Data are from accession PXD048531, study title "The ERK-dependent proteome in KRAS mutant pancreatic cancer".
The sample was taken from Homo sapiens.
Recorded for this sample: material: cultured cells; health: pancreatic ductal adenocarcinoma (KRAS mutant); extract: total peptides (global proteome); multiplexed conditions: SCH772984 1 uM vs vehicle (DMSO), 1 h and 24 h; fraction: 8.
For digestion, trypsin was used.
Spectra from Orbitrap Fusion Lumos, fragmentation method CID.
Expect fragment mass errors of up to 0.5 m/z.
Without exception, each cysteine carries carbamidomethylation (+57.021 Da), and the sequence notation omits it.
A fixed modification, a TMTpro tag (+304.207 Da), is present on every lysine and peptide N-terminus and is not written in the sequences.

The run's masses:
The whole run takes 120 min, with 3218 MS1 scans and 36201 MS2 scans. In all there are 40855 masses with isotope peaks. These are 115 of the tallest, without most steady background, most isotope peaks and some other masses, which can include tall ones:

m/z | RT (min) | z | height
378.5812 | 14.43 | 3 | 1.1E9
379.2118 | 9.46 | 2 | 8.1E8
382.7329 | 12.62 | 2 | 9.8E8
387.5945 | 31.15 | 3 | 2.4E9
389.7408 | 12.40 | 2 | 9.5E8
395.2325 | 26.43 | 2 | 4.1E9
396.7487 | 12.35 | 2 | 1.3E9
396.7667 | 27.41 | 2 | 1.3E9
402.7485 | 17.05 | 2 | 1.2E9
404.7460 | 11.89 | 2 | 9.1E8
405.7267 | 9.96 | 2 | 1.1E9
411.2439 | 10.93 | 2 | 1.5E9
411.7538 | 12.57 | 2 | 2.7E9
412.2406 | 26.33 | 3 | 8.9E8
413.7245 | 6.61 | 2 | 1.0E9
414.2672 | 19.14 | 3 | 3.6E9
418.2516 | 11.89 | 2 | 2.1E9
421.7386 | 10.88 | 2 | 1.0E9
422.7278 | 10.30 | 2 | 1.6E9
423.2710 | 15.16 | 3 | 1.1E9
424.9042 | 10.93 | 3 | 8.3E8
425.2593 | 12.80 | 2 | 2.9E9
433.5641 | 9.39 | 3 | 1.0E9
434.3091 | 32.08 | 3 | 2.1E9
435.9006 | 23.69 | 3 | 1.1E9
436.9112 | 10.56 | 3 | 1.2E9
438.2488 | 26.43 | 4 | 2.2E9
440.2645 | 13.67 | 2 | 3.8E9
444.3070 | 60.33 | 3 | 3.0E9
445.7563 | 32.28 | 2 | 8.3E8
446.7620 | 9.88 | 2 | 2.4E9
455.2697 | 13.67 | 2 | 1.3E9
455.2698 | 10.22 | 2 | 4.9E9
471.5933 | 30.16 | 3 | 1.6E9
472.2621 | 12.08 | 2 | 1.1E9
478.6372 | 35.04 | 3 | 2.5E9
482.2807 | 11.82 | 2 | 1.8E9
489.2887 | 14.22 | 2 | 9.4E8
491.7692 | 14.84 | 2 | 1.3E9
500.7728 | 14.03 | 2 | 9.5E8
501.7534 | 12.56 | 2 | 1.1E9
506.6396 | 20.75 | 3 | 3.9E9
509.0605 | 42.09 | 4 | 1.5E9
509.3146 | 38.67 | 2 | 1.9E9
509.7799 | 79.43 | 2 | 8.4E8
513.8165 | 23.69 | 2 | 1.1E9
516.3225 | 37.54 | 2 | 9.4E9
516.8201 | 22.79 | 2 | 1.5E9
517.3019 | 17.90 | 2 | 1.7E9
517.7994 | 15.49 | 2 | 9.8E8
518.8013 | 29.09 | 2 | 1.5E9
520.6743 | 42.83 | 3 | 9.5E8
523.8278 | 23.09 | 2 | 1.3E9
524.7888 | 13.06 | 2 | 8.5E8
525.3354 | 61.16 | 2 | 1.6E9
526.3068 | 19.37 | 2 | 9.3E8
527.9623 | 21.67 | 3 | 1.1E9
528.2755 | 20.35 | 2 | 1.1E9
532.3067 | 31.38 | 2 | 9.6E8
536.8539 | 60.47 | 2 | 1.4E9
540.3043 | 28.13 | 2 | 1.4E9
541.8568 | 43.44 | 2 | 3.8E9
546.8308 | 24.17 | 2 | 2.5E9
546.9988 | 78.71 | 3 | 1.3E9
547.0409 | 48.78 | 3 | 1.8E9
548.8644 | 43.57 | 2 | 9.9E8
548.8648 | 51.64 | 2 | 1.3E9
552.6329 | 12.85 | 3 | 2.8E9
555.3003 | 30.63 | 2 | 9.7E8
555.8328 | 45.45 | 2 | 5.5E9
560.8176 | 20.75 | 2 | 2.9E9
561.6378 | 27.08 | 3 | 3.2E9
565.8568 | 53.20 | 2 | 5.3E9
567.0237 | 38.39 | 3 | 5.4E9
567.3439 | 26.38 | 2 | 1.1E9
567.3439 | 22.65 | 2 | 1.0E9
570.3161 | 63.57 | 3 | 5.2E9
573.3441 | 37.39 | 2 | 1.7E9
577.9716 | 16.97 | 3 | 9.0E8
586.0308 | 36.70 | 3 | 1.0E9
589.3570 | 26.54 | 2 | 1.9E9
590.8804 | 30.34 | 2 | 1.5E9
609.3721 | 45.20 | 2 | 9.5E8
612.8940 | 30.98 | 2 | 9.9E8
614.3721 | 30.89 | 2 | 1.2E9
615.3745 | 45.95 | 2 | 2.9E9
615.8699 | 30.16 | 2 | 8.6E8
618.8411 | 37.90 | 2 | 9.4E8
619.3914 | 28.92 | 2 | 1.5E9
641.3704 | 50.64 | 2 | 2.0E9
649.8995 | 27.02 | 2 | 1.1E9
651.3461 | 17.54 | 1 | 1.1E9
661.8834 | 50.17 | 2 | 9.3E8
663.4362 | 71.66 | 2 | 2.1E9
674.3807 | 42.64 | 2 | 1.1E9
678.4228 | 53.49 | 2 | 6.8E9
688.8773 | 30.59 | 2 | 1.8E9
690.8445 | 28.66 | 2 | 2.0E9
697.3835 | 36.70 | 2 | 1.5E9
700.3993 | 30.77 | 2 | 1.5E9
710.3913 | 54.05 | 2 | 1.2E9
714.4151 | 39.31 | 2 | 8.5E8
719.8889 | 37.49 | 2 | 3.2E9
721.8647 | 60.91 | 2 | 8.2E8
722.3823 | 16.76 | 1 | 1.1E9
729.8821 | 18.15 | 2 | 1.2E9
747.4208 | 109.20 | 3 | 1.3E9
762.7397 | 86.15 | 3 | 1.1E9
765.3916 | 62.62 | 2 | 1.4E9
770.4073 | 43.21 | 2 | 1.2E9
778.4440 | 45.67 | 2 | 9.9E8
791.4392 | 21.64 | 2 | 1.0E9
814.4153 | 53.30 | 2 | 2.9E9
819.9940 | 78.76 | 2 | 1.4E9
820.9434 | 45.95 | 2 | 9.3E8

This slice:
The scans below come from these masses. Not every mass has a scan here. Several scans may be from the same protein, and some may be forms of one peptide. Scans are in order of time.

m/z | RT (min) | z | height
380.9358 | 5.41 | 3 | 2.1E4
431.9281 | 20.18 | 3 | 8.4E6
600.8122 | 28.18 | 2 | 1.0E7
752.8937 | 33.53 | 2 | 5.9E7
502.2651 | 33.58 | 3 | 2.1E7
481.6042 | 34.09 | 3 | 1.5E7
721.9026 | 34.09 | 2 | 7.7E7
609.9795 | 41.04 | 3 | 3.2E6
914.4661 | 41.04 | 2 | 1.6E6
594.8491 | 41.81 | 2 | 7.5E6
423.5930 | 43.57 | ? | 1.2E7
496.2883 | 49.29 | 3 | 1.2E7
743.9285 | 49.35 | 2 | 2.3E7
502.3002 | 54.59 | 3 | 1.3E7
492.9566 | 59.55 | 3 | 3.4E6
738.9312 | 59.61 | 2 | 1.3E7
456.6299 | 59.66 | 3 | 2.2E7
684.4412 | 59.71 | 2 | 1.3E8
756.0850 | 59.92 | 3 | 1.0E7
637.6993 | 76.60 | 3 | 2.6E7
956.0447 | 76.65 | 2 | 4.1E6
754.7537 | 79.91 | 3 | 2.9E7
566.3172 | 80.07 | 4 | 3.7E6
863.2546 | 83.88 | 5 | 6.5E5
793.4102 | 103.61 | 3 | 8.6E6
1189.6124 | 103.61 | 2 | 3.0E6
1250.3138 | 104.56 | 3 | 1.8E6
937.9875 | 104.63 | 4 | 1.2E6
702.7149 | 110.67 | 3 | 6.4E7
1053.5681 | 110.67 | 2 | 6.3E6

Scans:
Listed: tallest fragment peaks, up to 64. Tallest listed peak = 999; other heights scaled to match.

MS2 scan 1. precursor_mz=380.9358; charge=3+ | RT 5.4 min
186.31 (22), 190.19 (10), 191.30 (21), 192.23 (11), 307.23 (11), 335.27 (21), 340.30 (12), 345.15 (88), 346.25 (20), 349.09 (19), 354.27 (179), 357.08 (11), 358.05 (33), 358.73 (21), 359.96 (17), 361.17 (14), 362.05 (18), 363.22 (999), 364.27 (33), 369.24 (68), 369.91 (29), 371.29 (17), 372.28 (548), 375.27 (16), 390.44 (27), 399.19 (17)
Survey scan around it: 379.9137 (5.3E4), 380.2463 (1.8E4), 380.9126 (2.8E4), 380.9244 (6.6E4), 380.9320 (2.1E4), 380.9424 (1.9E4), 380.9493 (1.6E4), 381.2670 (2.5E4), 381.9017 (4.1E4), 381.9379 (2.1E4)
First choice: no peptide assigned

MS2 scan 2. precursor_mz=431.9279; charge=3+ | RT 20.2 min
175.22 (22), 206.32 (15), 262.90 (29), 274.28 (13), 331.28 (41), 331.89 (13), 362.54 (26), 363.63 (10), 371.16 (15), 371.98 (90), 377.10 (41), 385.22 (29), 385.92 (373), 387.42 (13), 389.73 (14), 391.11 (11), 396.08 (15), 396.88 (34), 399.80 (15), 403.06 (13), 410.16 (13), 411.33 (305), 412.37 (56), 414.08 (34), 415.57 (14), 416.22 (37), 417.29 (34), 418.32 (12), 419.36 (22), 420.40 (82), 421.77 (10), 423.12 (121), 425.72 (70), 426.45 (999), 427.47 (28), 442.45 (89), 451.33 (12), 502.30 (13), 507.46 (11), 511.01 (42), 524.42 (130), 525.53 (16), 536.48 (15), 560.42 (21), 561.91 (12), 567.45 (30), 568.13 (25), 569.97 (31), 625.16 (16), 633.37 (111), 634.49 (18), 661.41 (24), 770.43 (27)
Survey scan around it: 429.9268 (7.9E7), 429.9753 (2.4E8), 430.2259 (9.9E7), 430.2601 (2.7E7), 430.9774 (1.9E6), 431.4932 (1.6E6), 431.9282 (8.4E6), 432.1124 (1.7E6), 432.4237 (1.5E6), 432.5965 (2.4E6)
First choice: ITNHIHVR
Estimated confidence: 0.99
Peaks accounted for: 175.22 is y1; 262.90 is y4^2; 331.28 is y5^2; 385.92 is b4^2; 411.33 is y3; 412.37 is y3 M+1; 442.45 is b5^2; 511.01 is b6^2; 524.42 is y4; 525.53 is y4 M+1; 560.42 is b7^2; 633.37 is b3; 634.49 is b3 M+1; 661.41 is y5; 770.43 is b4

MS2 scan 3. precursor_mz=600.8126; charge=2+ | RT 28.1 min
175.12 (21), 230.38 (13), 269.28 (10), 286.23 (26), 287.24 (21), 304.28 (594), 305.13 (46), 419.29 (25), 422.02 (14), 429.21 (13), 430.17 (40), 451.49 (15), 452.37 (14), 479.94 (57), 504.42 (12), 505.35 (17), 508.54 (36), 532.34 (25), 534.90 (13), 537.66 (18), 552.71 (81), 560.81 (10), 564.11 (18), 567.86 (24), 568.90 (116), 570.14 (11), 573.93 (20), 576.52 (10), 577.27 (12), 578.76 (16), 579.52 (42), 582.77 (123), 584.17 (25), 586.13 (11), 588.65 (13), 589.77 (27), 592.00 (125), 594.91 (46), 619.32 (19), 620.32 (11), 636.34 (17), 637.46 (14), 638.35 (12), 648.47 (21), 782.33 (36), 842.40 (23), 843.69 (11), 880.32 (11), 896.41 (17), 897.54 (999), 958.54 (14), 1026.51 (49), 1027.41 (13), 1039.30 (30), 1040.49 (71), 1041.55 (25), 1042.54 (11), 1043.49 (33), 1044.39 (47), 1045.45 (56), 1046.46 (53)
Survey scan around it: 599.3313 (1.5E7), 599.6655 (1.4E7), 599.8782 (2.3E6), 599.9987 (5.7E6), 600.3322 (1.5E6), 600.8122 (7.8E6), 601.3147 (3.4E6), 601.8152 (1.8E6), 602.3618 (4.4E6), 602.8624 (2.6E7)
First choice: NLSYDER
Estimated confidence: 0.98
Peaks accounted for: 175.12 is y1; 286.23 is y2-18; 304.28 is y2; 532.34 is b2; 592.00 is parent-18^2; 897.54 is b5; 1026.51 is b6; 1027.41 is b6 M+1

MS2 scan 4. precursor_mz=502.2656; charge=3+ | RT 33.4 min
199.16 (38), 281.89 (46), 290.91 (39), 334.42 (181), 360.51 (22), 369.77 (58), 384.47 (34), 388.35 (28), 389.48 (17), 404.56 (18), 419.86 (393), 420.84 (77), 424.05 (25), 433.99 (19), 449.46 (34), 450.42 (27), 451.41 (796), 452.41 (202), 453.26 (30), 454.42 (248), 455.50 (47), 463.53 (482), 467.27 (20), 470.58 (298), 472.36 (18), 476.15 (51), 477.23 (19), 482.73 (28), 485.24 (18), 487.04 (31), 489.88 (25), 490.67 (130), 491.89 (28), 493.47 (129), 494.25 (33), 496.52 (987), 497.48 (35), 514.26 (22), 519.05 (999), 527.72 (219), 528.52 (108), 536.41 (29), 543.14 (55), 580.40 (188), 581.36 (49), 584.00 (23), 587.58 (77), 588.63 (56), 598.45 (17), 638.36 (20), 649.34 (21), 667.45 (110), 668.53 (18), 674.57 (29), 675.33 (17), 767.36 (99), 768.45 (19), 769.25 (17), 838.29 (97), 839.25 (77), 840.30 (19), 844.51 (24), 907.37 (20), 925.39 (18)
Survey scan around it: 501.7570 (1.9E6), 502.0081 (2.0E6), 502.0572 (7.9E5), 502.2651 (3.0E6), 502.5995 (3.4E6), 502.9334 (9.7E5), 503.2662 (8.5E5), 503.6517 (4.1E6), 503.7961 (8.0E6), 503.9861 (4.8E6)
First choice: DMSEASEK
Estimated confidence: 0.99
Peaks accounted for: 334.42 is y3^2; 369.77 is y4^2; 419.86 is b5^2; 451.41 is y1; 452.41 is y1 M+1; 454.42 is b6-18^2; 463.53 is b6^2; 496.52 is parent-18^3; 519.05 is b7-18^2; 527.72 is b7^2; 580.40 is y2; 581.36 is y2 M+1; 638.36 is b3; 649.34 is y3-18; 667.45 is y3; 668.53 is y3 M+1; 767.36 is b4; 768.45 is b4 M+1; 838.29 is b5

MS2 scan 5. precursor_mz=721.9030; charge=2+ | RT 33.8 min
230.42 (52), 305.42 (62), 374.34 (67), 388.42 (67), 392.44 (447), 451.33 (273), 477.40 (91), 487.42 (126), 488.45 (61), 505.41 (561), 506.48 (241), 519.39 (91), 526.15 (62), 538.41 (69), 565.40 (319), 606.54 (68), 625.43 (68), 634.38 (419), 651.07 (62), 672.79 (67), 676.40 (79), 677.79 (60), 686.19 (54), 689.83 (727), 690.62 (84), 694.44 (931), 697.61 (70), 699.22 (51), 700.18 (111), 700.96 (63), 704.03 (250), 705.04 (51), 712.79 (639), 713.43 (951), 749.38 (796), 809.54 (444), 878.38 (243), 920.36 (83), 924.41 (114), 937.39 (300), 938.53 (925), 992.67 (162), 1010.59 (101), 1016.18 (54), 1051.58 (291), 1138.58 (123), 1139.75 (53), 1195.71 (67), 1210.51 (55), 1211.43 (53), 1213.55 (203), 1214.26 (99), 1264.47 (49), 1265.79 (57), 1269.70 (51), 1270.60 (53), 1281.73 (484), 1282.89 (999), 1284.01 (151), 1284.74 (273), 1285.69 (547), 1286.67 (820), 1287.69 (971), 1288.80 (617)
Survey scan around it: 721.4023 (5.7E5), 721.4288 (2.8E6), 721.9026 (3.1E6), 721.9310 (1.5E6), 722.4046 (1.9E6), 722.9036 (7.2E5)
First choice: SLEDENK
Estimated confidence: 0.99
Peaks accounted for: 392.44 is b1; 451.33 is y1; 477.40 is a2; 487.42 is b2-18; 505.41 is b2; 506.48 is b2 M+1; 565.40 is y2; 606.54 is a3; 634.38 is b3; 676.40 is y3-18; 694.44 is y3; 712.79 is parent-18^2; 749.38 is b4; 809.54 is y4; 878.38 is b5; 938.53 is y5; 992.67 is b6; 1051.58 is y6

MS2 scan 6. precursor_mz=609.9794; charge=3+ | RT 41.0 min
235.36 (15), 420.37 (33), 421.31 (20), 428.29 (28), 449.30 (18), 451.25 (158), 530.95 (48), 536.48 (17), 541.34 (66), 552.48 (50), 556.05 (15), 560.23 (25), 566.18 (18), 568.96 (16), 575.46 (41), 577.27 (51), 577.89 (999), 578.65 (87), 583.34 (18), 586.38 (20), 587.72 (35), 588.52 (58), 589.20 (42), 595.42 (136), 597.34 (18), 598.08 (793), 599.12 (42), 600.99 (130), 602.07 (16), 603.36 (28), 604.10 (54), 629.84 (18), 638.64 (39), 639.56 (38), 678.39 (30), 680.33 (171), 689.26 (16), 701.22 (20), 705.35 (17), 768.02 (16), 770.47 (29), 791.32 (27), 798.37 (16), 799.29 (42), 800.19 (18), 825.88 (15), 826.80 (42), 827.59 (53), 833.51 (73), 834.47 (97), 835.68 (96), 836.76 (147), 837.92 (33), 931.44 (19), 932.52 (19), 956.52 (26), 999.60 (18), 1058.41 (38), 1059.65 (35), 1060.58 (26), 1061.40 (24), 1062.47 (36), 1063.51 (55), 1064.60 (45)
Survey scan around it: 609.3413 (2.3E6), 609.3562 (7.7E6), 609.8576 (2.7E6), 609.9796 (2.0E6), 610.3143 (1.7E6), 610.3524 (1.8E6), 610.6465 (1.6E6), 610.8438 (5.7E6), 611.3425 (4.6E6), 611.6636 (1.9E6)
First choice: NGYEYEESTK
Estimated confidence: 0.90
Peaks accounted for: 451.25 is y1; 552.48 is y2; 595.42 is y7^2 or b7^2; 680.33 is b9-18^2; 931.44 is b5

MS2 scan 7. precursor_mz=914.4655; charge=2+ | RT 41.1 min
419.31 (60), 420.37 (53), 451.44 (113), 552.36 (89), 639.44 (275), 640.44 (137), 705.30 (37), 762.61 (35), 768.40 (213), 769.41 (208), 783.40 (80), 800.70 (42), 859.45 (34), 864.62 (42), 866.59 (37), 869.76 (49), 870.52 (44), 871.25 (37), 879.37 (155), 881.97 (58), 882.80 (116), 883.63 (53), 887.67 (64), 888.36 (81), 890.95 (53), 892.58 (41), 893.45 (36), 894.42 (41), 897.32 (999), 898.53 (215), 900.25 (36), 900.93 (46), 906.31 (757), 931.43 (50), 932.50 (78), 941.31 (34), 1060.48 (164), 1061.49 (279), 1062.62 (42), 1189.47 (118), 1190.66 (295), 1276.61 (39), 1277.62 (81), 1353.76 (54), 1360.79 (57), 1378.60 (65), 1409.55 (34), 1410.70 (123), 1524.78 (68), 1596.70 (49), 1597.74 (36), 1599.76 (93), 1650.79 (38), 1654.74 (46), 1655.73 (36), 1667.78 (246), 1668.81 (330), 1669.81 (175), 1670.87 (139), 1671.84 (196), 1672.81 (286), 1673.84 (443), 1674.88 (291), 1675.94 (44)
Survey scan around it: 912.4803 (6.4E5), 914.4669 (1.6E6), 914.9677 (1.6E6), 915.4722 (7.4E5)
Same neutral mass as scan 6, at another charge and at about the same time. Shared peaks include that scan's b5, y1 and y2.
First choice: NGYEYEESTK
Estimated confidence: 0.99
Peaks accounted for: 419.31 is b1; 451.44 is y1; 552.36 is y2; 639.44 is y3 or b3; 705.30 is y9^2; 768.40 is b4 or y4; 879.37 is y5-18; 897.32 is y5; 906.31 is parent-17^2; 931.43 is b5; 1060.48 is y6 or b6; 1189.47 is b7 or y7; 1276.61 is b8; 1409.55 is y9

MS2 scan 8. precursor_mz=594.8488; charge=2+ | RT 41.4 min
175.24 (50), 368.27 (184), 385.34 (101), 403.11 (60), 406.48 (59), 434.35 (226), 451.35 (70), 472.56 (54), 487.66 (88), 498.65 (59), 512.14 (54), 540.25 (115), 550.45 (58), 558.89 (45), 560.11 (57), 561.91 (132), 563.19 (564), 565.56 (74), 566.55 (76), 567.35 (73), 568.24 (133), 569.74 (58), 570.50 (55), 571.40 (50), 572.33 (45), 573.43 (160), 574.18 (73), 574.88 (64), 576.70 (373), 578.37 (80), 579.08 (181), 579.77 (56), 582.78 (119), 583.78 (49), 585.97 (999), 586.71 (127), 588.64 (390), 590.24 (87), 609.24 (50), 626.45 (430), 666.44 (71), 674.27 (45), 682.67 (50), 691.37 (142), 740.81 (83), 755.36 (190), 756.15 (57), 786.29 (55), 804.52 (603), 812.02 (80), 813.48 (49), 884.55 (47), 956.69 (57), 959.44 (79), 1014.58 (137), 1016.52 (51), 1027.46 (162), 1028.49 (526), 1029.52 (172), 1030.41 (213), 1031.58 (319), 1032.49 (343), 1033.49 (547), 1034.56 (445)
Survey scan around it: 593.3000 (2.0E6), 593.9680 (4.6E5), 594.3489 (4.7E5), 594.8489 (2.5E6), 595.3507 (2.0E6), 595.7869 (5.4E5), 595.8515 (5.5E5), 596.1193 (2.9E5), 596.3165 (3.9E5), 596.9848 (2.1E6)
First choice: EEQLPLR
Estimated confidence: 0.95
Peaks accounted for: 175.24 is y1; 368.27 is y3-17; 385.34 is y3; 434.35 is b1; 563.19 is b2; 585.97 is parent-18^2; 586.71 is parent-17^2; 626.45 is y5; 674.27 is b3-17; 691.37 is b3; 755.36 is y6; 804.52 is b4; 884.55 is b5-17; 1014.58 is b6

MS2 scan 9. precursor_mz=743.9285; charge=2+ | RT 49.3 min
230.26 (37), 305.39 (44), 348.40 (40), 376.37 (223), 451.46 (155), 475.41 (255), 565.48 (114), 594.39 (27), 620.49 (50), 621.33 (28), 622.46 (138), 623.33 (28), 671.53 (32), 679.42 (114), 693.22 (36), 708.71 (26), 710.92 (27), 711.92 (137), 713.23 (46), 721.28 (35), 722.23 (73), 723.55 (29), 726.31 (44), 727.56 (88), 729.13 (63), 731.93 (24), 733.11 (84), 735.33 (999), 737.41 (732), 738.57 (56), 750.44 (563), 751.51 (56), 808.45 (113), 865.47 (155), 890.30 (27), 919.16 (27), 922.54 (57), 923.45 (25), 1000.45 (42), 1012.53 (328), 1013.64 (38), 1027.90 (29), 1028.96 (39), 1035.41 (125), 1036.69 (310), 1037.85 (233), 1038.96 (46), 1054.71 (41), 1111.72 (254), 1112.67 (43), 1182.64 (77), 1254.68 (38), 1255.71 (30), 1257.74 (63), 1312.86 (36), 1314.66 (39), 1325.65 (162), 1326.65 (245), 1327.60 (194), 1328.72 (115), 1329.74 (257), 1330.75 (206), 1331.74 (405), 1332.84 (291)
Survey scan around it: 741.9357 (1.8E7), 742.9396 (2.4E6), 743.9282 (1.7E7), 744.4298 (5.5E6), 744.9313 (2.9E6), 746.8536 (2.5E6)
First choice: AVFDANNK
Estimated confidence: 0.99
Peaks accounted for: 348.40 is a1; 376.37 is b1; 451.46 is y1; 475.41 is b2; 565.48 is y2; 594.39 is a3; 622.46 is b3; 623.33 is b3 M+1; 679.42 is y3; 735.33 is parent-18^2; 737.41 is b4; 738.57 is b4 M+1; 750.44 is y4; 751.51 is y4 M+1; 808.45 is b5; 865.47 is y5; 922.54 is b6; 923.45 is b6 M+1; 1012.53 is y6; 1013.64 is y6 M+1; 1036.69 is b7; 1037.85 is b7 M+1; 1111.72 is y7; 1112.67 is y7 M+1

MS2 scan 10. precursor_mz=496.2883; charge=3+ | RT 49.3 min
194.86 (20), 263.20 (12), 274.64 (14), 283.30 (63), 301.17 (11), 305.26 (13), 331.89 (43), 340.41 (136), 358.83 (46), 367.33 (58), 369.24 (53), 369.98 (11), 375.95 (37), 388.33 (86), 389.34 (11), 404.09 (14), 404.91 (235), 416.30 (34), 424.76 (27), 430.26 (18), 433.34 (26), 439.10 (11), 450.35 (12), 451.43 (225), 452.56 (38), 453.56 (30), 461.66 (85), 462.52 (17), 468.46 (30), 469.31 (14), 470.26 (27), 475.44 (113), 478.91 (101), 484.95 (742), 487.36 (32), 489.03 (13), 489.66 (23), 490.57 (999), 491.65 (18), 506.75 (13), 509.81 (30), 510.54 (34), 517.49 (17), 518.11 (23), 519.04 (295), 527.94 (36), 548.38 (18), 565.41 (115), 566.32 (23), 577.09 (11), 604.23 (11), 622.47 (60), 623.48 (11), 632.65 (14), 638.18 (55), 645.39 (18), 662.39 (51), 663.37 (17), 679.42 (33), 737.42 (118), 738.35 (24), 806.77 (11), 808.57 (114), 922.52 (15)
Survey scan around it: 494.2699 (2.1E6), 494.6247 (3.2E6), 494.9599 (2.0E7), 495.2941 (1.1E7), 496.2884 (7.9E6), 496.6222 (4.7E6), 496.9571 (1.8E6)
The same neutral mass as scan 9, in a different charge state and at about the same time. Shared peaks include that scan's b2, b3, b4, b5, y1, y2 and y3.
First choice: AVFDANNK
Estimated confidence: 0.99
Peaks accounted for: 283.30 is y2^2; 340.41 is y3^2; 369.24 is b4^2; 375.95 is y4^2; 404.91 is b5^2; 451.43 is y1; 452.56 is y1 M+1; 461.66 is b6^2; 475.44 is b2; 490.57 is parent-18^3; 509.81 is b7-18^2; 519.04 is b7^2; 565.41 is y2; 566.32 is y2 M+1; 622.47 is b3; 623.48 is b3 M+1; 679.42 is y3; 737.42 is b4; 738.35 is b4 M+1; 808.57 is b5

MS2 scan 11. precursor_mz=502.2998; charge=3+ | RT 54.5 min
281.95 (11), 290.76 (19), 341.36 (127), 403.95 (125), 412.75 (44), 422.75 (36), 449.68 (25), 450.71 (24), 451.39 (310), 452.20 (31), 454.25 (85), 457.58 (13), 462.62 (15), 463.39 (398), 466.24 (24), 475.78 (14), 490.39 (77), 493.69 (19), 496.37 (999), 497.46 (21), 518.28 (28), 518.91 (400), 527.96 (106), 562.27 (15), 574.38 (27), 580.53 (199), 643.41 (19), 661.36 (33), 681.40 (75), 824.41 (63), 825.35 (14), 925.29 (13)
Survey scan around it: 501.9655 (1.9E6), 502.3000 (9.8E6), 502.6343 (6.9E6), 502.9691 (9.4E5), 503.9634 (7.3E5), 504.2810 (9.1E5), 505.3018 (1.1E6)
First choice: GIVSYTEK
Estimated confidence: 0.99
Peaks accounted for: 341.36 is y3^2; 403.95 is b5-18^2; 412.75 is b5^2; 422.75 is y4^2; 451.39 is y1; 452.20 is y1 M+1; 454.25 is b6-18^2; 463.39 is b6^2; 466.24 is y5^2; 496.37 is parent-18^3; 518.91 is b7-18^2; 527.96 is b7^2; 574.38 is b3; 580.53 is y2; 661.36 is b4; 681.40 is y3; 824.41 is b5; 825.35 is b5 M+1

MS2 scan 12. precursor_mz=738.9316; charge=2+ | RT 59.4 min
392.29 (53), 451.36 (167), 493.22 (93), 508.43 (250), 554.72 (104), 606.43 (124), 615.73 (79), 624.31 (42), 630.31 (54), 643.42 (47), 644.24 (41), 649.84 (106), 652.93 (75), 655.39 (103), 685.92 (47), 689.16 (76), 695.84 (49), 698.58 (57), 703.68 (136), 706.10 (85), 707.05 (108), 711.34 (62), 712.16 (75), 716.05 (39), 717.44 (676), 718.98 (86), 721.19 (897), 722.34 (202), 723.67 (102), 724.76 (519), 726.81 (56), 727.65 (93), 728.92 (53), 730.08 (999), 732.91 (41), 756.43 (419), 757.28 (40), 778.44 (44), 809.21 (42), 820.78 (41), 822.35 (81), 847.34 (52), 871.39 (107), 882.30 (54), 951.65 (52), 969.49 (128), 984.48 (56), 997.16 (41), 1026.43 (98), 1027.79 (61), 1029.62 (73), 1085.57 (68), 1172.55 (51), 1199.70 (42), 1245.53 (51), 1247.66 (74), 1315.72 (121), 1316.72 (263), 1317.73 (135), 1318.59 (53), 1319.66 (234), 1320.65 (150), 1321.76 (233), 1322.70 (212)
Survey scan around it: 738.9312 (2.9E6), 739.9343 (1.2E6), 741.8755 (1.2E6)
First choice: STLDTFGK
Estimated confidence: 0.99
Peaks accounted for: 392.29 is b1; 451.36 is y1; 493.22 is b2; 508.43 is y2; 606.43 is b3; 655.39 is y3; 721.19 is b4; 722.34 is b4 M+1; 730.08 is parent-18^2; 756.43 is y4; 757.28 is y4 M+1; 822.35 is b5; 871.39 is y5; 969.49 is b6; 984.48 is y6; 1026.43 is b7; 1085.57 is y7

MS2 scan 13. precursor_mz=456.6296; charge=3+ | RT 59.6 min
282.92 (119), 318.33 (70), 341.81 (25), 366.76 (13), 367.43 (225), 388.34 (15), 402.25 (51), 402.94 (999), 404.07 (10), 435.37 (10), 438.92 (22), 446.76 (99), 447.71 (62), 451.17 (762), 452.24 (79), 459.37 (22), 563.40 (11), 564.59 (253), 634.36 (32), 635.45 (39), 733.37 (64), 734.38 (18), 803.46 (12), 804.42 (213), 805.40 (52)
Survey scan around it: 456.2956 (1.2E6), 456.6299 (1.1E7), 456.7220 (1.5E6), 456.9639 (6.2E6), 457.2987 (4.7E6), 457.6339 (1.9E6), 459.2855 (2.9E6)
First choice: VTEVALK
Estimated confidence: 0.95
Peaks accounted for: 282.92 is y2^2; 318.33 is y3^2; 367.43 is b4^2; 402.94 is b5^2; 451.17 is y1; 452.24 is y1 M+1; 459.37 is b6^2; 564.59 is y2; 634.36 is b3; 635.45 is y3; 733.37 is b4; 804.42 is b5; 805.40 is b5 M+1

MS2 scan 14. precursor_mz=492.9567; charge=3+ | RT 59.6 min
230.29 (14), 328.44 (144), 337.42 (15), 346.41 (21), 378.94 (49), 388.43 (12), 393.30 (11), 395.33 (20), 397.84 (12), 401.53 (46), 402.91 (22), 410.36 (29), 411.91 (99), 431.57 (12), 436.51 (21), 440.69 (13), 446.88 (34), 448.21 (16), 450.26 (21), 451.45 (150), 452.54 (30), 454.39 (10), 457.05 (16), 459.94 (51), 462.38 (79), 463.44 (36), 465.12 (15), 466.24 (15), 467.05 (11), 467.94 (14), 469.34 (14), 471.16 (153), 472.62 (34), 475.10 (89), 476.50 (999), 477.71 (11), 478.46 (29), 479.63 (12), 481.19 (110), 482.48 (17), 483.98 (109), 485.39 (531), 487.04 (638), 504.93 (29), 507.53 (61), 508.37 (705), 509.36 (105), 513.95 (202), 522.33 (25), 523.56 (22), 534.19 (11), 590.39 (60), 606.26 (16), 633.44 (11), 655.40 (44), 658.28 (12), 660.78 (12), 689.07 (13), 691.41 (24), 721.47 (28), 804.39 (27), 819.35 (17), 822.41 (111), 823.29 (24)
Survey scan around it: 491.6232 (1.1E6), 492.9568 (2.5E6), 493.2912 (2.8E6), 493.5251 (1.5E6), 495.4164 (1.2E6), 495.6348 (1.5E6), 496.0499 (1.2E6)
Same neutral mass as scan 12, in a different charge state and at about the same time. The peaks in common include that scan's b4, b5, y1, y2 and y3.
First choice: STLDTFGK
Estimated confidence: 0.98
Peaks accounted for: 328.44 is y3^2; 378.94 is y4^2; 411.91 is b5^2; 436.51 is y5^2; 451.45 is y1; 452.54 is y1 M+1; 476.50 is b6-18^2; 483.98 is y6-18^2; 485.39 is b6^2; 487.04 is parent-18^3; 508.37 is y2; 509.36 is y2 M+1; 513.95 is b7^2; 655.40 is y3; 721.47 is b4; 822.41 is b5; 823.29 is b5 M+1

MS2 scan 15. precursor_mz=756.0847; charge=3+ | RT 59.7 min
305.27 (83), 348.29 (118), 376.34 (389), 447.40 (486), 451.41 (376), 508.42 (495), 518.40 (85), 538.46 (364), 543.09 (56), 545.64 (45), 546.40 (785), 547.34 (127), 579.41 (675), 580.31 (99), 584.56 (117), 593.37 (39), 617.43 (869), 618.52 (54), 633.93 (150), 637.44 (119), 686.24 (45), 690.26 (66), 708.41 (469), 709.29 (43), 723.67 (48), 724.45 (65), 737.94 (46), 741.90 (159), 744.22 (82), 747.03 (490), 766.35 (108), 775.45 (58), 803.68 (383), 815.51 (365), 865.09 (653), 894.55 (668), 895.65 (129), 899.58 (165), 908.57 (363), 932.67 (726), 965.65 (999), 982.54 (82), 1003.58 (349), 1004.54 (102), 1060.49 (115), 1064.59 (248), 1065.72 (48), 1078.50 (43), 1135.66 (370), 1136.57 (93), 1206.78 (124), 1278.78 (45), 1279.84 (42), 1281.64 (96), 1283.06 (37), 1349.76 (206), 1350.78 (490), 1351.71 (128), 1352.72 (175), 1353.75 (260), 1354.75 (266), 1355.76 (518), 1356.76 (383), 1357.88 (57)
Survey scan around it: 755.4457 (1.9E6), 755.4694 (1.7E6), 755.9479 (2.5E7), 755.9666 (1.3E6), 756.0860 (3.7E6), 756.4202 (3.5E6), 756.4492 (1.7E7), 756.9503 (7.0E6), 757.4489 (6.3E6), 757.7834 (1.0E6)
First choice: LEHETAVTVSEEVSK
Estimated confidence: 0.99
Peaks accounted for: 451.41 is y1; 538.46 is y2; 543.09 is b7^2; 584.56 is b8-18^2; 593.37 is b8^2; 617.43 is y14^3; 633.93 is b9-18^2; 637.44 is y3; 686.24 is b10^2; 741.90 is b11-18^2; 766.35 is y4; 815.51 is b12^2; 865.09 is b13^2; 899.58 is b14-18^2; 908.57 is b14^2; 982.54 is y6; 1064.59 is y7-17; 1065.72 is y7-17 M+1; 1281.64 is y9; 1352.72 is y10; 1353.75 is b10-18; 1354.75 is b10-18 M+1

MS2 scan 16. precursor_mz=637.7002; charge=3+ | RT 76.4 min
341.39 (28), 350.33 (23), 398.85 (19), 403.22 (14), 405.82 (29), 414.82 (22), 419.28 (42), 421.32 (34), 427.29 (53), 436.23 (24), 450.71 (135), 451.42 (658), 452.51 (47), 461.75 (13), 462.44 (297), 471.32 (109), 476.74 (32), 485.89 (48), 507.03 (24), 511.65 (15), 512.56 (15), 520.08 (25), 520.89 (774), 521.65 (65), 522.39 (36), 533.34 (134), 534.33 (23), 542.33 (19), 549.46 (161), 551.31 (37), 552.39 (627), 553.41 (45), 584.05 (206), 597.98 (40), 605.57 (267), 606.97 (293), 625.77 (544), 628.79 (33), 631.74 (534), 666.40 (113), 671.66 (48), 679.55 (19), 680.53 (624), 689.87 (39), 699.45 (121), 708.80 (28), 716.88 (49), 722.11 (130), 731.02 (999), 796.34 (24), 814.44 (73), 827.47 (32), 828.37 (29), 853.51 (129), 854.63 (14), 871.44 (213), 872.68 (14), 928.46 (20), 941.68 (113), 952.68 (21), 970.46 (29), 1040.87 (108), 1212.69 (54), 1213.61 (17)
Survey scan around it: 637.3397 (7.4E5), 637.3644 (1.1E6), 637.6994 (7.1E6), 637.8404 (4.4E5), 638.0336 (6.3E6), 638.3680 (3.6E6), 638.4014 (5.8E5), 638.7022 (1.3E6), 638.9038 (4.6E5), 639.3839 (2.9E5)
First choice: NNPPTLVGDFTK
Estimated confidence: 0.99
Peaks accounted for: 350.33 is y3^2; 419.28 is b1; 436.23 is y5^2; 451.42 is y1; 452.51 is y1 M+1; 462.44 is b6-18^2; 471.32 is b6^2; 485.89 is y6^2; 520.89 is b7^2; 533.34 is b2; 549.46 is b8^2; 552.39 is y2; 553.41 is y2 M+1; 584.05 is y8-18^2; 597.98 is b9-18^2; 606.97 is b9^2; 631.74 is parent-18^3; 680.53 is b10^2; 689.87 is y10^2; 699.45 is y3; 722.11 is b11-18^2; 731.02 is b11^2; 814.44 is y4; 853.51 is y5-18; 854.63 is y5-18 M+1; 871.44 is y5; 941.68 is b6; 970.46 is y6; 1040.87 is b7; 1212.69 is b9; 1213.61 is b9 M+1

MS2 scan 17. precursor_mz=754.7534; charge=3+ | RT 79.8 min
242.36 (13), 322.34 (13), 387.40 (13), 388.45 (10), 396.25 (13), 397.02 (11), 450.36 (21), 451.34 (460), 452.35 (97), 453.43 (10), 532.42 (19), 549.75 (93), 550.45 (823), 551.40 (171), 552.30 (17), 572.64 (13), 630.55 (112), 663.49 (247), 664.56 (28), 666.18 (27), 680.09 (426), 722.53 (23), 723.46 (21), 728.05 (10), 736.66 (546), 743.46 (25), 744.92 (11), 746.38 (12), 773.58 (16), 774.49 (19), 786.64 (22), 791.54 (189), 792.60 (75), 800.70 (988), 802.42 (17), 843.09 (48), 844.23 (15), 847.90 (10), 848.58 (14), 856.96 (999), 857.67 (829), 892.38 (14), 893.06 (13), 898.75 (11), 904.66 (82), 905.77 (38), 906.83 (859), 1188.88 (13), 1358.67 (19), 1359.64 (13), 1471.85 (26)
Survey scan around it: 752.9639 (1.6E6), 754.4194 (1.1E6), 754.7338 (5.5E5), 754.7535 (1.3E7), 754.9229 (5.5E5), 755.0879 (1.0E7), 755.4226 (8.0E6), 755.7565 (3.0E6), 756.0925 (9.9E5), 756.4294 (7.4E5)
First choice: DHTLEDEDVIQIVK
Estimated confidence: 0.99
Peaks accounted for: 451.34 is y1; 452.35 is y1 M+1; 550.45 is y2; 551.40 is y2 M+1; 630.55 is b8^2; 663.49 is y3; 664.56 is y3 M+1; 680.09 is b9^2; 736.66 is b10^2; 743.46 is a4; 791.54 is y4; 792.60 is y4 M+1; 800.70 is b11^2; 856.96 is b12^2; 904.66 is y5; 905.77 is y5 M+1; 906.83 is b13^2; 1358.67 is b9; 1359.64 is b9 M+1; 1471.85 is b10

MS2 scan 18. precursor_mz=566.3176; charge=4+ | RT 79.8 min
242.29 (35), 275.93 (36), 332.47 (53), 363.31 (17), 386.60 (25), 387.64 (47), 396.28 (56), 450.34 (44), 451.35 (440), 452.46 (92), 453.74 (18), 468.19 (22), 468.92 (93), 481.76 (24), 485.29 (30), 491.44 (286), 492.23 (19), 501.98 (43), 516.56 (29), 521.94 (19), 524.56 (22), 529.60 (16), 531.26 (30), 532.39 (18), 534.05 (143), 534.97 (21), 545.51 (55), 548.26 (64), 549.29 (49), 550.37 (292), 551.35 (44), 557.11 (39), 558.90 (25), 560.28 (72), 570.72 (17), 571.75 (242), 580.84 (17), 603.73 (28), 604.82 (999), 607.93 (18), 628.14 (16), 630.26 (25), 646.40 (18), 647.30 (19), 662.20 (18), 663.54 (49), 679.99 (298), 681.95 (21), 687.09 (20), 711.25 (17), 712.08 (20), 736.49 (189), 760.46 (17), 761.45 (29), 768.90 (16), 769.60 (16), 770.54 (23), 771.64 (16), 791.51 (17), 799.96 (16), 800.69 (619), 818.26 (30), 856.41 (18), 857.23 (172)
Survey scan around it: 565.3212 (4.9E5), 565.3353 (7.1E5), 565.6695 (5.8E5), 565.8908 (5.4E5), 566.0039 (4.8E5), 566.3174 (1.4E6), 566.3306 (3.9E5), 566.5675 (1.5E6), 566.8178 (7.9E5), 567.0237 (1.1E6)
Same neutral mass as scan 17, in a different charge state and at about the same time. Shared peaks include that scan's b9^2, b10^2, b11^2, b12^2, y1, y2 and y3.
First choice: DHTLEDEDVIQIVK
Estimated confidence: 0.99
Peaks accounted for: 451.35 is y1; 452.46 is y1 M+1; 550.37 is y2; 551.35 is y2 M+1; 663.54 is y3; 679.99 is b9^2; 681.95 is y9^2; 736.49 is b10^2; 800.69 is b11^2; 857.23 is b12^2

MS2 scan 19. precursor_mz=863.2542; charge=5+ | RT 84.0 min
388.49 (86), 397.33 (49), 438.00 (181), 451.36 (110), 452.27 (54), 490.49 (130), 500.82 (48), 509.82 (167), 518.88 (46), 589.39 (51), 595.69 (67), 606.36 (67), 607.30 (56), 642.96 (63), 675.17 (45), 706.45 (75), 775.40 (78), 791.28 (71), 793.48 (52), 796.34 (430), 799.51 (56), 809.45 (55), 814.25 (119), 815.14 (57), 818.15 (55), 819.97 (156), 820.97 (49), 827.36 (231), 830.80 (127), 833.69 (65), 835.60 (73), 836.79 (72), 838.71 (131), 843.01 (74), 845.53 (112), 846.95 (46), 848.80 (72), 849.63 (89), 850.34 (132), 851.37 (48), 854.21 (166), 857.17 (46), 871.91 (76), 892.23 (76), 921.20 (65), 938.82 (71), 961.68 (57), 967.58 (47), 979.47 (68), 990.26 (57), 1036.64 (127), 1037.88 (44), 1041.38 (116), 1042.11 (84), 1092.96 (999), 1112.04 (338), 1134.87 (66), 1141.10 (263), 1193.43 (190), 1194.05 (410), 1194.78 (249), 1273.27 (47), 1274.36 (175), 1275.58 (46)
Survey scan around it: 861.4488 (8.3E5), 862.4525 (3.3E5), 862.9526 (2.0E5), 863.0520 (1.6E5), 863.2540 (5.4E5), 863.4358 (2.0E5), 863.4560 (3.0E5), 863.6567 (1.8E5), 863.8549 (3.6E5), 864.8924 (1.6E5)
First choice: unknown

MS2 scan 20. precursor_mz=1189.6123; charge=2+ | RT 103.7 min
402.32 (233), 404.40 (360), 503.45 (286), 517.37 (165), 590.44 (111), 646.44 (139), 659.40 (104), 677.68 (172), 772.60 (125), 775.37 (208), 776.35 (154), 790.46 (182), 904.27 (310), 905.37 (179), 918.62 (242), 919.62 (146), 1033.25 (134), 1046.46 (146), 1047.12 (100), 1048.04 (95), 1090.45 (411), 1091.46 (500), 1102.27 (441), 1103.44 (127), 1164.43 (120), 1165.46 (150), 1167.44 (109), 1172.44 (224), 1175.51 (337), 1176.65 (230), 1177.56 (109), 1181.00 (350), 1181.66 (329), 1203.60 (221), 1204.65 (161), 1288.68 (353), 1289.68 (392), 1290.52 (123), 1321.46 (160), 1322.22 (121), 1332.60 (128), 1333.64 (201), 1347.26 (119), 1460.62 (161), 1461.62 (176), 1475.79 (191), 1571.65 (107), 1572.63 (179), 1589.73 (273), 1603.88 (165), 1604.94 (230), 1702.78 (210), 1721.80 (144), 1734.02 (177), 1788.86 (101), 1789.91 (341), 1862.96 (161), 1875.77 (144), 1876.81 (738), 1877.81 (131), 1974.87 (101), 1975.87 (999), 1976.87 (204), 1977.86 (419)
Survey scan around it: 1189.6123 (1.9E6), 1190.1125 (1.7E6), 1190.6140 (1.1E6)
First choice: VVSSLQQEIWEEEDLNR
Estimated confidence: 0.99
Peaks accounted for: 402.32 is y3; 404.40 is b1; 503.45 is b2; 517.37 is y4; 590.44 is b3; 646.44 is y5; 659.40 is b4-18; 772.60 is b5-18; 775.37 is y6; 790.46 is b5; 904.27 is y7; 905.37 is y7 M+1; 918.62 is b6; 919.62 is b6 M+1; 1046.46 is b7; 1090.45 is y8; 1175.51 is b8; 1176.65 is b8 M+1; 1181.00 is parent-18^2; 1203.60 is y9; 1204.65 is y9 M+1; 1288.68 is b9; 1332.60 is y10; 1460.62 is y11; 1461.62 is y11 M+1; 1571.65 is y12-17; 1603.88 is b11; 1788.86 is y14; 1875.77 is y15; 1974.87 is y16

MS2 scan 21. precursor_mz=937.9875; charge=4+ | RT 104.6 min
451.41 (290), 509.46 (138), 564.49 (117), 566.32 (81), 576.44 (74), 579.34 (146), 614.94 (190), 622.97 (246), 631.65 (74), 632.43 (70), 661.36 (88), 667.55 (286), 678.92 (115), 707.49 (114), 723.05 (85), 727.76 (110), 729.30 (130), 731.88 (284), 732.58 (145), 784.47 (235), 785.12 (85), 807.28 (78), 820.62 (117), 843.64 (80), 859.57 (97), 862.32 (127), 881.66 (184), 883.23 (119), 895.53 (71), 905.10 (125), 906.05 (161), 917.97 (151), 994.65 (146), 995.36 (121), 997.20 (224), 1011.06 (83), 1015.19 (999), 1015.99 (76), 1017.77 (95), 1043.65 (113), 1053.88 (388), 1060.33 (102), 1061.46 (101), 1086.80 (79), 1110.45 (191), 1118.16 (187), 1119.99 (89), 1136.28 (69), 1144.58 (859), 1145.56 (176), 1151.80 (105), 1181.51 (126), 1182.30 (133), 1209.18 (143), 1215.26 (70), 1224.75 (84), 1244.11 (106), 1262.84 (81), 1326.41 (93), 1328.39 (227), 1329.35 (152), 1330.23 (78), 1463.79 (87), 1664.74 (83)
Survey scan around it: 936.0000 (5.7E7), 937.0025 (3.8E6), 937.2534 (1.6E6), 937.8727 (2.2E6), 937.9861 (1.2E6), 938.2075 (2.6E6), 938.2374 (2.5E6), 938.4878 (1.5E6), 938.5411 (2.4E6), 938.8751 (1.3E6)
First choice: EEEGLANGSAAEPAMPNTYGVEPLPQEVLK
Estimated confidence: 0.90
Peaks accounted for: 451.41 is y1; 509.46 is y6^2; 564.49 is y2; 678.92 is y9^2; 862.32 is b5; 881.66 is b15^2; 994.65 is y15^2; 1017.77 is y6; 1060.33 is y16^2; 1086.80 is y17-18^2; 1144.58 is y18^2; 1244.11 is y20^2

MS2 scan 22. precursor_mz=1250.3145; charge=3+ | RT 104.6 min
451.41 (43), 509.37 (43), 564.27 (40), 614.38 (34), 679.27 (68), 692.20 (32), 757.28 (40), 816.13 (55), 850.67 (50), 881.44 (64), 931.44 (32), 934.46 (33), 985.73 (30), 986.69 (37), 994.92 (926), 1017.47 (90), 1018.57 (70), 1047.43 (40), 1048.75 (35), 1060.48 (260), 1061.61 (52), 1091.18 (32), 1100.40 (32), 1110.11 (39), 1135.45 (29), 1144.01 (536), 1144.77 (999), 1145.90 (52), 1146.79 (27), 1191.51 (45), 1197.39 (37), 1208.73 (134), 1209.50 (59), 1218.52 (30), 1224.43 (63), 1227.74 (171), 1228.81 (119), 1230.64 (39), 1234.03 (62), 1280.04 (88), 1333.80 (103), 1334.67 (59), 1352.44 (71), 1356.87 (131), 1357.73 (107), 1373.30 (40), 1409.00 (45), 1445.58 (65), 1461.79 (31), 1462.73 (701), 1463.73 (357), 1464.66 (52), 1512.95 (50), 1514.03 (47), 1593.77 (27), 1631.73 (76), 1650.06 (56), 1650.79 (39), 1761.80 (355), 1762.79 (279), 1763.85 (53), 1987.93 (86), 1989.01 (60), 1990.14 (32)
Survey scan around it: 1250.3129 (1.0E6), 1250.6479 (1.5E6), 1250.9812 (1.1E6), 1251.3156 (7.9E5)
The same neutral mass as scan 21, in a different charge state and at about the same time. The peaks in common include scan 21's b15^2, y1, y2, y6, y6^2, y15^2 and y16^2.
First choice: EEEGLANGSAAEPAMPNTYGVEPLPQEVLK
Estimated confidence: 0.99
Peaks accounted for: 451.41 is y1; 509.37 is y6^2; 564.27 is y2; 614.38 is y8^2; 692.20 is b3; 881.44 is b15^2; 994.92 is y15^2; 1017.47 is y6; 1018.57 is y6 M+1; 1047.43 is b7; 1060.48 is y16^2; 1110.11 is b19-18^2; 1144.01 is y18^2; 1191.51 is b9; 1208.73 is y19^2; 1227.74 is y8; 1228.81 is y8 M+1; 1280.04 is y21^2; 1333.80 is b11; 1334.67 is b11 M+1; 1356.87 is y9; 1357.73 is y9 M+1; 1409.00 is y24^2; 1445.58 is b12-17; 1462.73 is b12; 1463.73 is b12 M+1; 1512.95 is y11; 1514.03 is y11 M+1; 1761.80 is b15; 1762.79 is b15 M+1; 1987.93 is y15; 1989.01 is y15 M+1

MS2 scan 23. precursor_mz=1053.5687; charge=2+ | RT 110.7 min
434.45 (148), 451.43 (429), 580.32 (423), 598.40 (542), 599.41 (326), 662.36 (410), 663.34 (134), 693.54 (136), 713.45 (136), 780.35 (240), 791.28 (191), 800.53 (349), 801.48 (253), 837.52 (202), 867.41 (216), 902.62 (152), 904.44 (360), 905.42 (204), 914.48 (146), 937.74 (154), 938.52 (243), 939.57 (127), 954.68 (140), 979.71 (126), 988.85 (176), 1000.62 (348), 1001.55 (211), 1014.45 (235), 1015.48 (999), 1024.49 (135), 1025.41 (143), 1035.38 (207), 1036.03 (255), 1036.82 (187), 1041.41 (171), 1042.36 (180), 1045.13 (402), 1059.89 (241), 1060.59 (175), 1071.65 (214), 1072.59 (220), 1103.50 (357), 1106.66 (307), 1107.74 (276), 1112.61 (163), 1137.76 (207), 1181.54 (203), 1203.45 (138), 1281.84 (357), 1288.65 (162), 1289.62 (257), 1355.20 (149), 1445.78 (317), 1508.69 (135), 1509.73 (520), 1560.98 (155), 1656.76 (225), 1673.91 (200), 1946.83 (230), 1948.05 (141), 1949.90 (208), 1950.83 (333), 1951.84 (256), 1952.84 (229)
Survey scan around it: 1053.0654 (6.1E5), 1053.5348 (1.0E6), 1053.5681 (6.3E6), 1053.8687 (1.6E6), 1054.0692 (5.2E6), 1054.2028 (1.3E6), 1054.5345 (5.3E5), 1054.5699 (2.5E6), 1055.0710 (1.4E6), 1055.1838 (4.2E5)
First choice: ELDELMASLSDFK
Estimated confidence: 0.99
Peaks accounted for: 434.45 is b1 or y1-17; 451.43 is y1; 598.40 is y2; 662.36 is b3; 663.34 is b3 M+1; 713.45 is y3; 800.53 is y4; 904.44 is b5; 905.42 is b5 M+1; 1000.62 is y6; 1001.55 is y6 M+1; 1071.65 is y7; 1106.66 is b7; 1288.65 is b9-18; 1508.69 is b11

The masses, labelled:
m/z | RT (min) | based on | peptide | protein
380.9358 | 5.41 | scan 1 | unassigned | -
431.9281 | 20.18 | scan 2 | ITNHIHVR | MCM2
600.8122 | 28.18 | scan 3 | NLSYDER | USP28
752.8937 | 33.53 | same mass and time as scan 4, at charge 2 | DMSEASEK | AKAP12
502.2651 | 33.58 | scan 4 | DMSEASEK | AKAP12
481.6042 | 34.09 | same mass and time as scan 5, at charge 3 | SLEDENK | NES
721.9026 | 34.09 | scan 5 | SLEDENK | NES
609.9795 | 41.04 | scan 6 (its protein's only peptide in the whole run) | NGYEYEESTK | WDHD1 (rests on one peptide)
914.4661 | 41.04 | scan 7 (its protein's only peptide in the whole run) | NGYEYEESTK | WDHD1 (rests on one peptide)
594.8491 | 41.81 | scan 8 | EEQLPLR | SH2D4A
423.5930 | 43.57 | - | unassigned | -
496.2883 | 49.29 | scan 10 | AVFDANNK | ABR
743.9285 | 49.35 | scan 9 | AVFDANNK | ABR
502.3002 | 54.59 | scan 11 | GIVSYTEK | PREPL
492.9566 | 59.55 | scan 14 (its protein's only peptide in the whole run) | STLDTFGK | PECR (rests on one peptide)
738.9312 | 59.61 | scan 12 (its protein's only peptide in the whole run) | STLDTFGK | PECR (rests on one peptide)
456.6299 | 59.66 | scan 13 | VTEVALK | AKAP12
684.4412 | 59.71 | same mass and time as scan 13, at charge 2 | VTEVALK | AKAP12
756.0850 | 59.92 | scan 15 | LEHETAVTVSEEVSK | AKAP12
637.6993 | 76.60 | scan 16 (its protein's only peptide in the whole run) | NNPPTLVGDFTK | STK26 (rests on one peptide)
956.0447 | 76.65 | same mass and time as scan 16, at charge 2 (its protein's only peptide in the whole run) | NNPPTLVGDFTK | STK26 (rests on one peptide)
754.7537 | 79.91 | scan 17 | DHTLEDEDVIQIVK | DRG1
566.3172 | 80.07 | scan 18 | DHTLEDEDVIQIVK | DRG1
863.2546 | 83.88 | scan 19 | unassigned | -
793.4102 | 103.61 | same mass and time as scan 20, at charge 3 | VVSSLQQEIWEEEDLNR | NES
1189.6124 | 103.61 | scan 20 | VVSSLQQEIWEEEDLNR | NES
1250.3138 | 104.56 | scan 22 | EEEGLANGSAAEPAMPNTYGVEPLPQEVLK | MCM2
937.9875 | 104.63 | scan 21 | EEEGLANGSAAEPAMPNTYGVEPLPQEVLK | MCM2
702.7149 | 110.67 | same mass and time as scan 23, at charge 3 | ELDELMASLSDFK | PXN
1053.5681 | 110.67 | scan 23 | ELDELMASLSDFK | PXN

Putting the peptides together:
- Scans 2, 21 and 22: 2 peptides of DNA replication licensing factor MCM2 (MCM2, P49736). These scans cover residues 277-284 and 692-721 of its 904 residues.
- Scans 4, 13 and 15: 3 peptides of A-kinase anchor protein 12 (AKAP12, Q02952). These scans cover residues 1299-1305, 1358-1372 and 1633-1640 of its 1782 residues.
- Scans 5 and 20: 2 peptides of Nestin (NES, P48681). These scans cover residues 515-531 and 702-708 of its 1621 residues.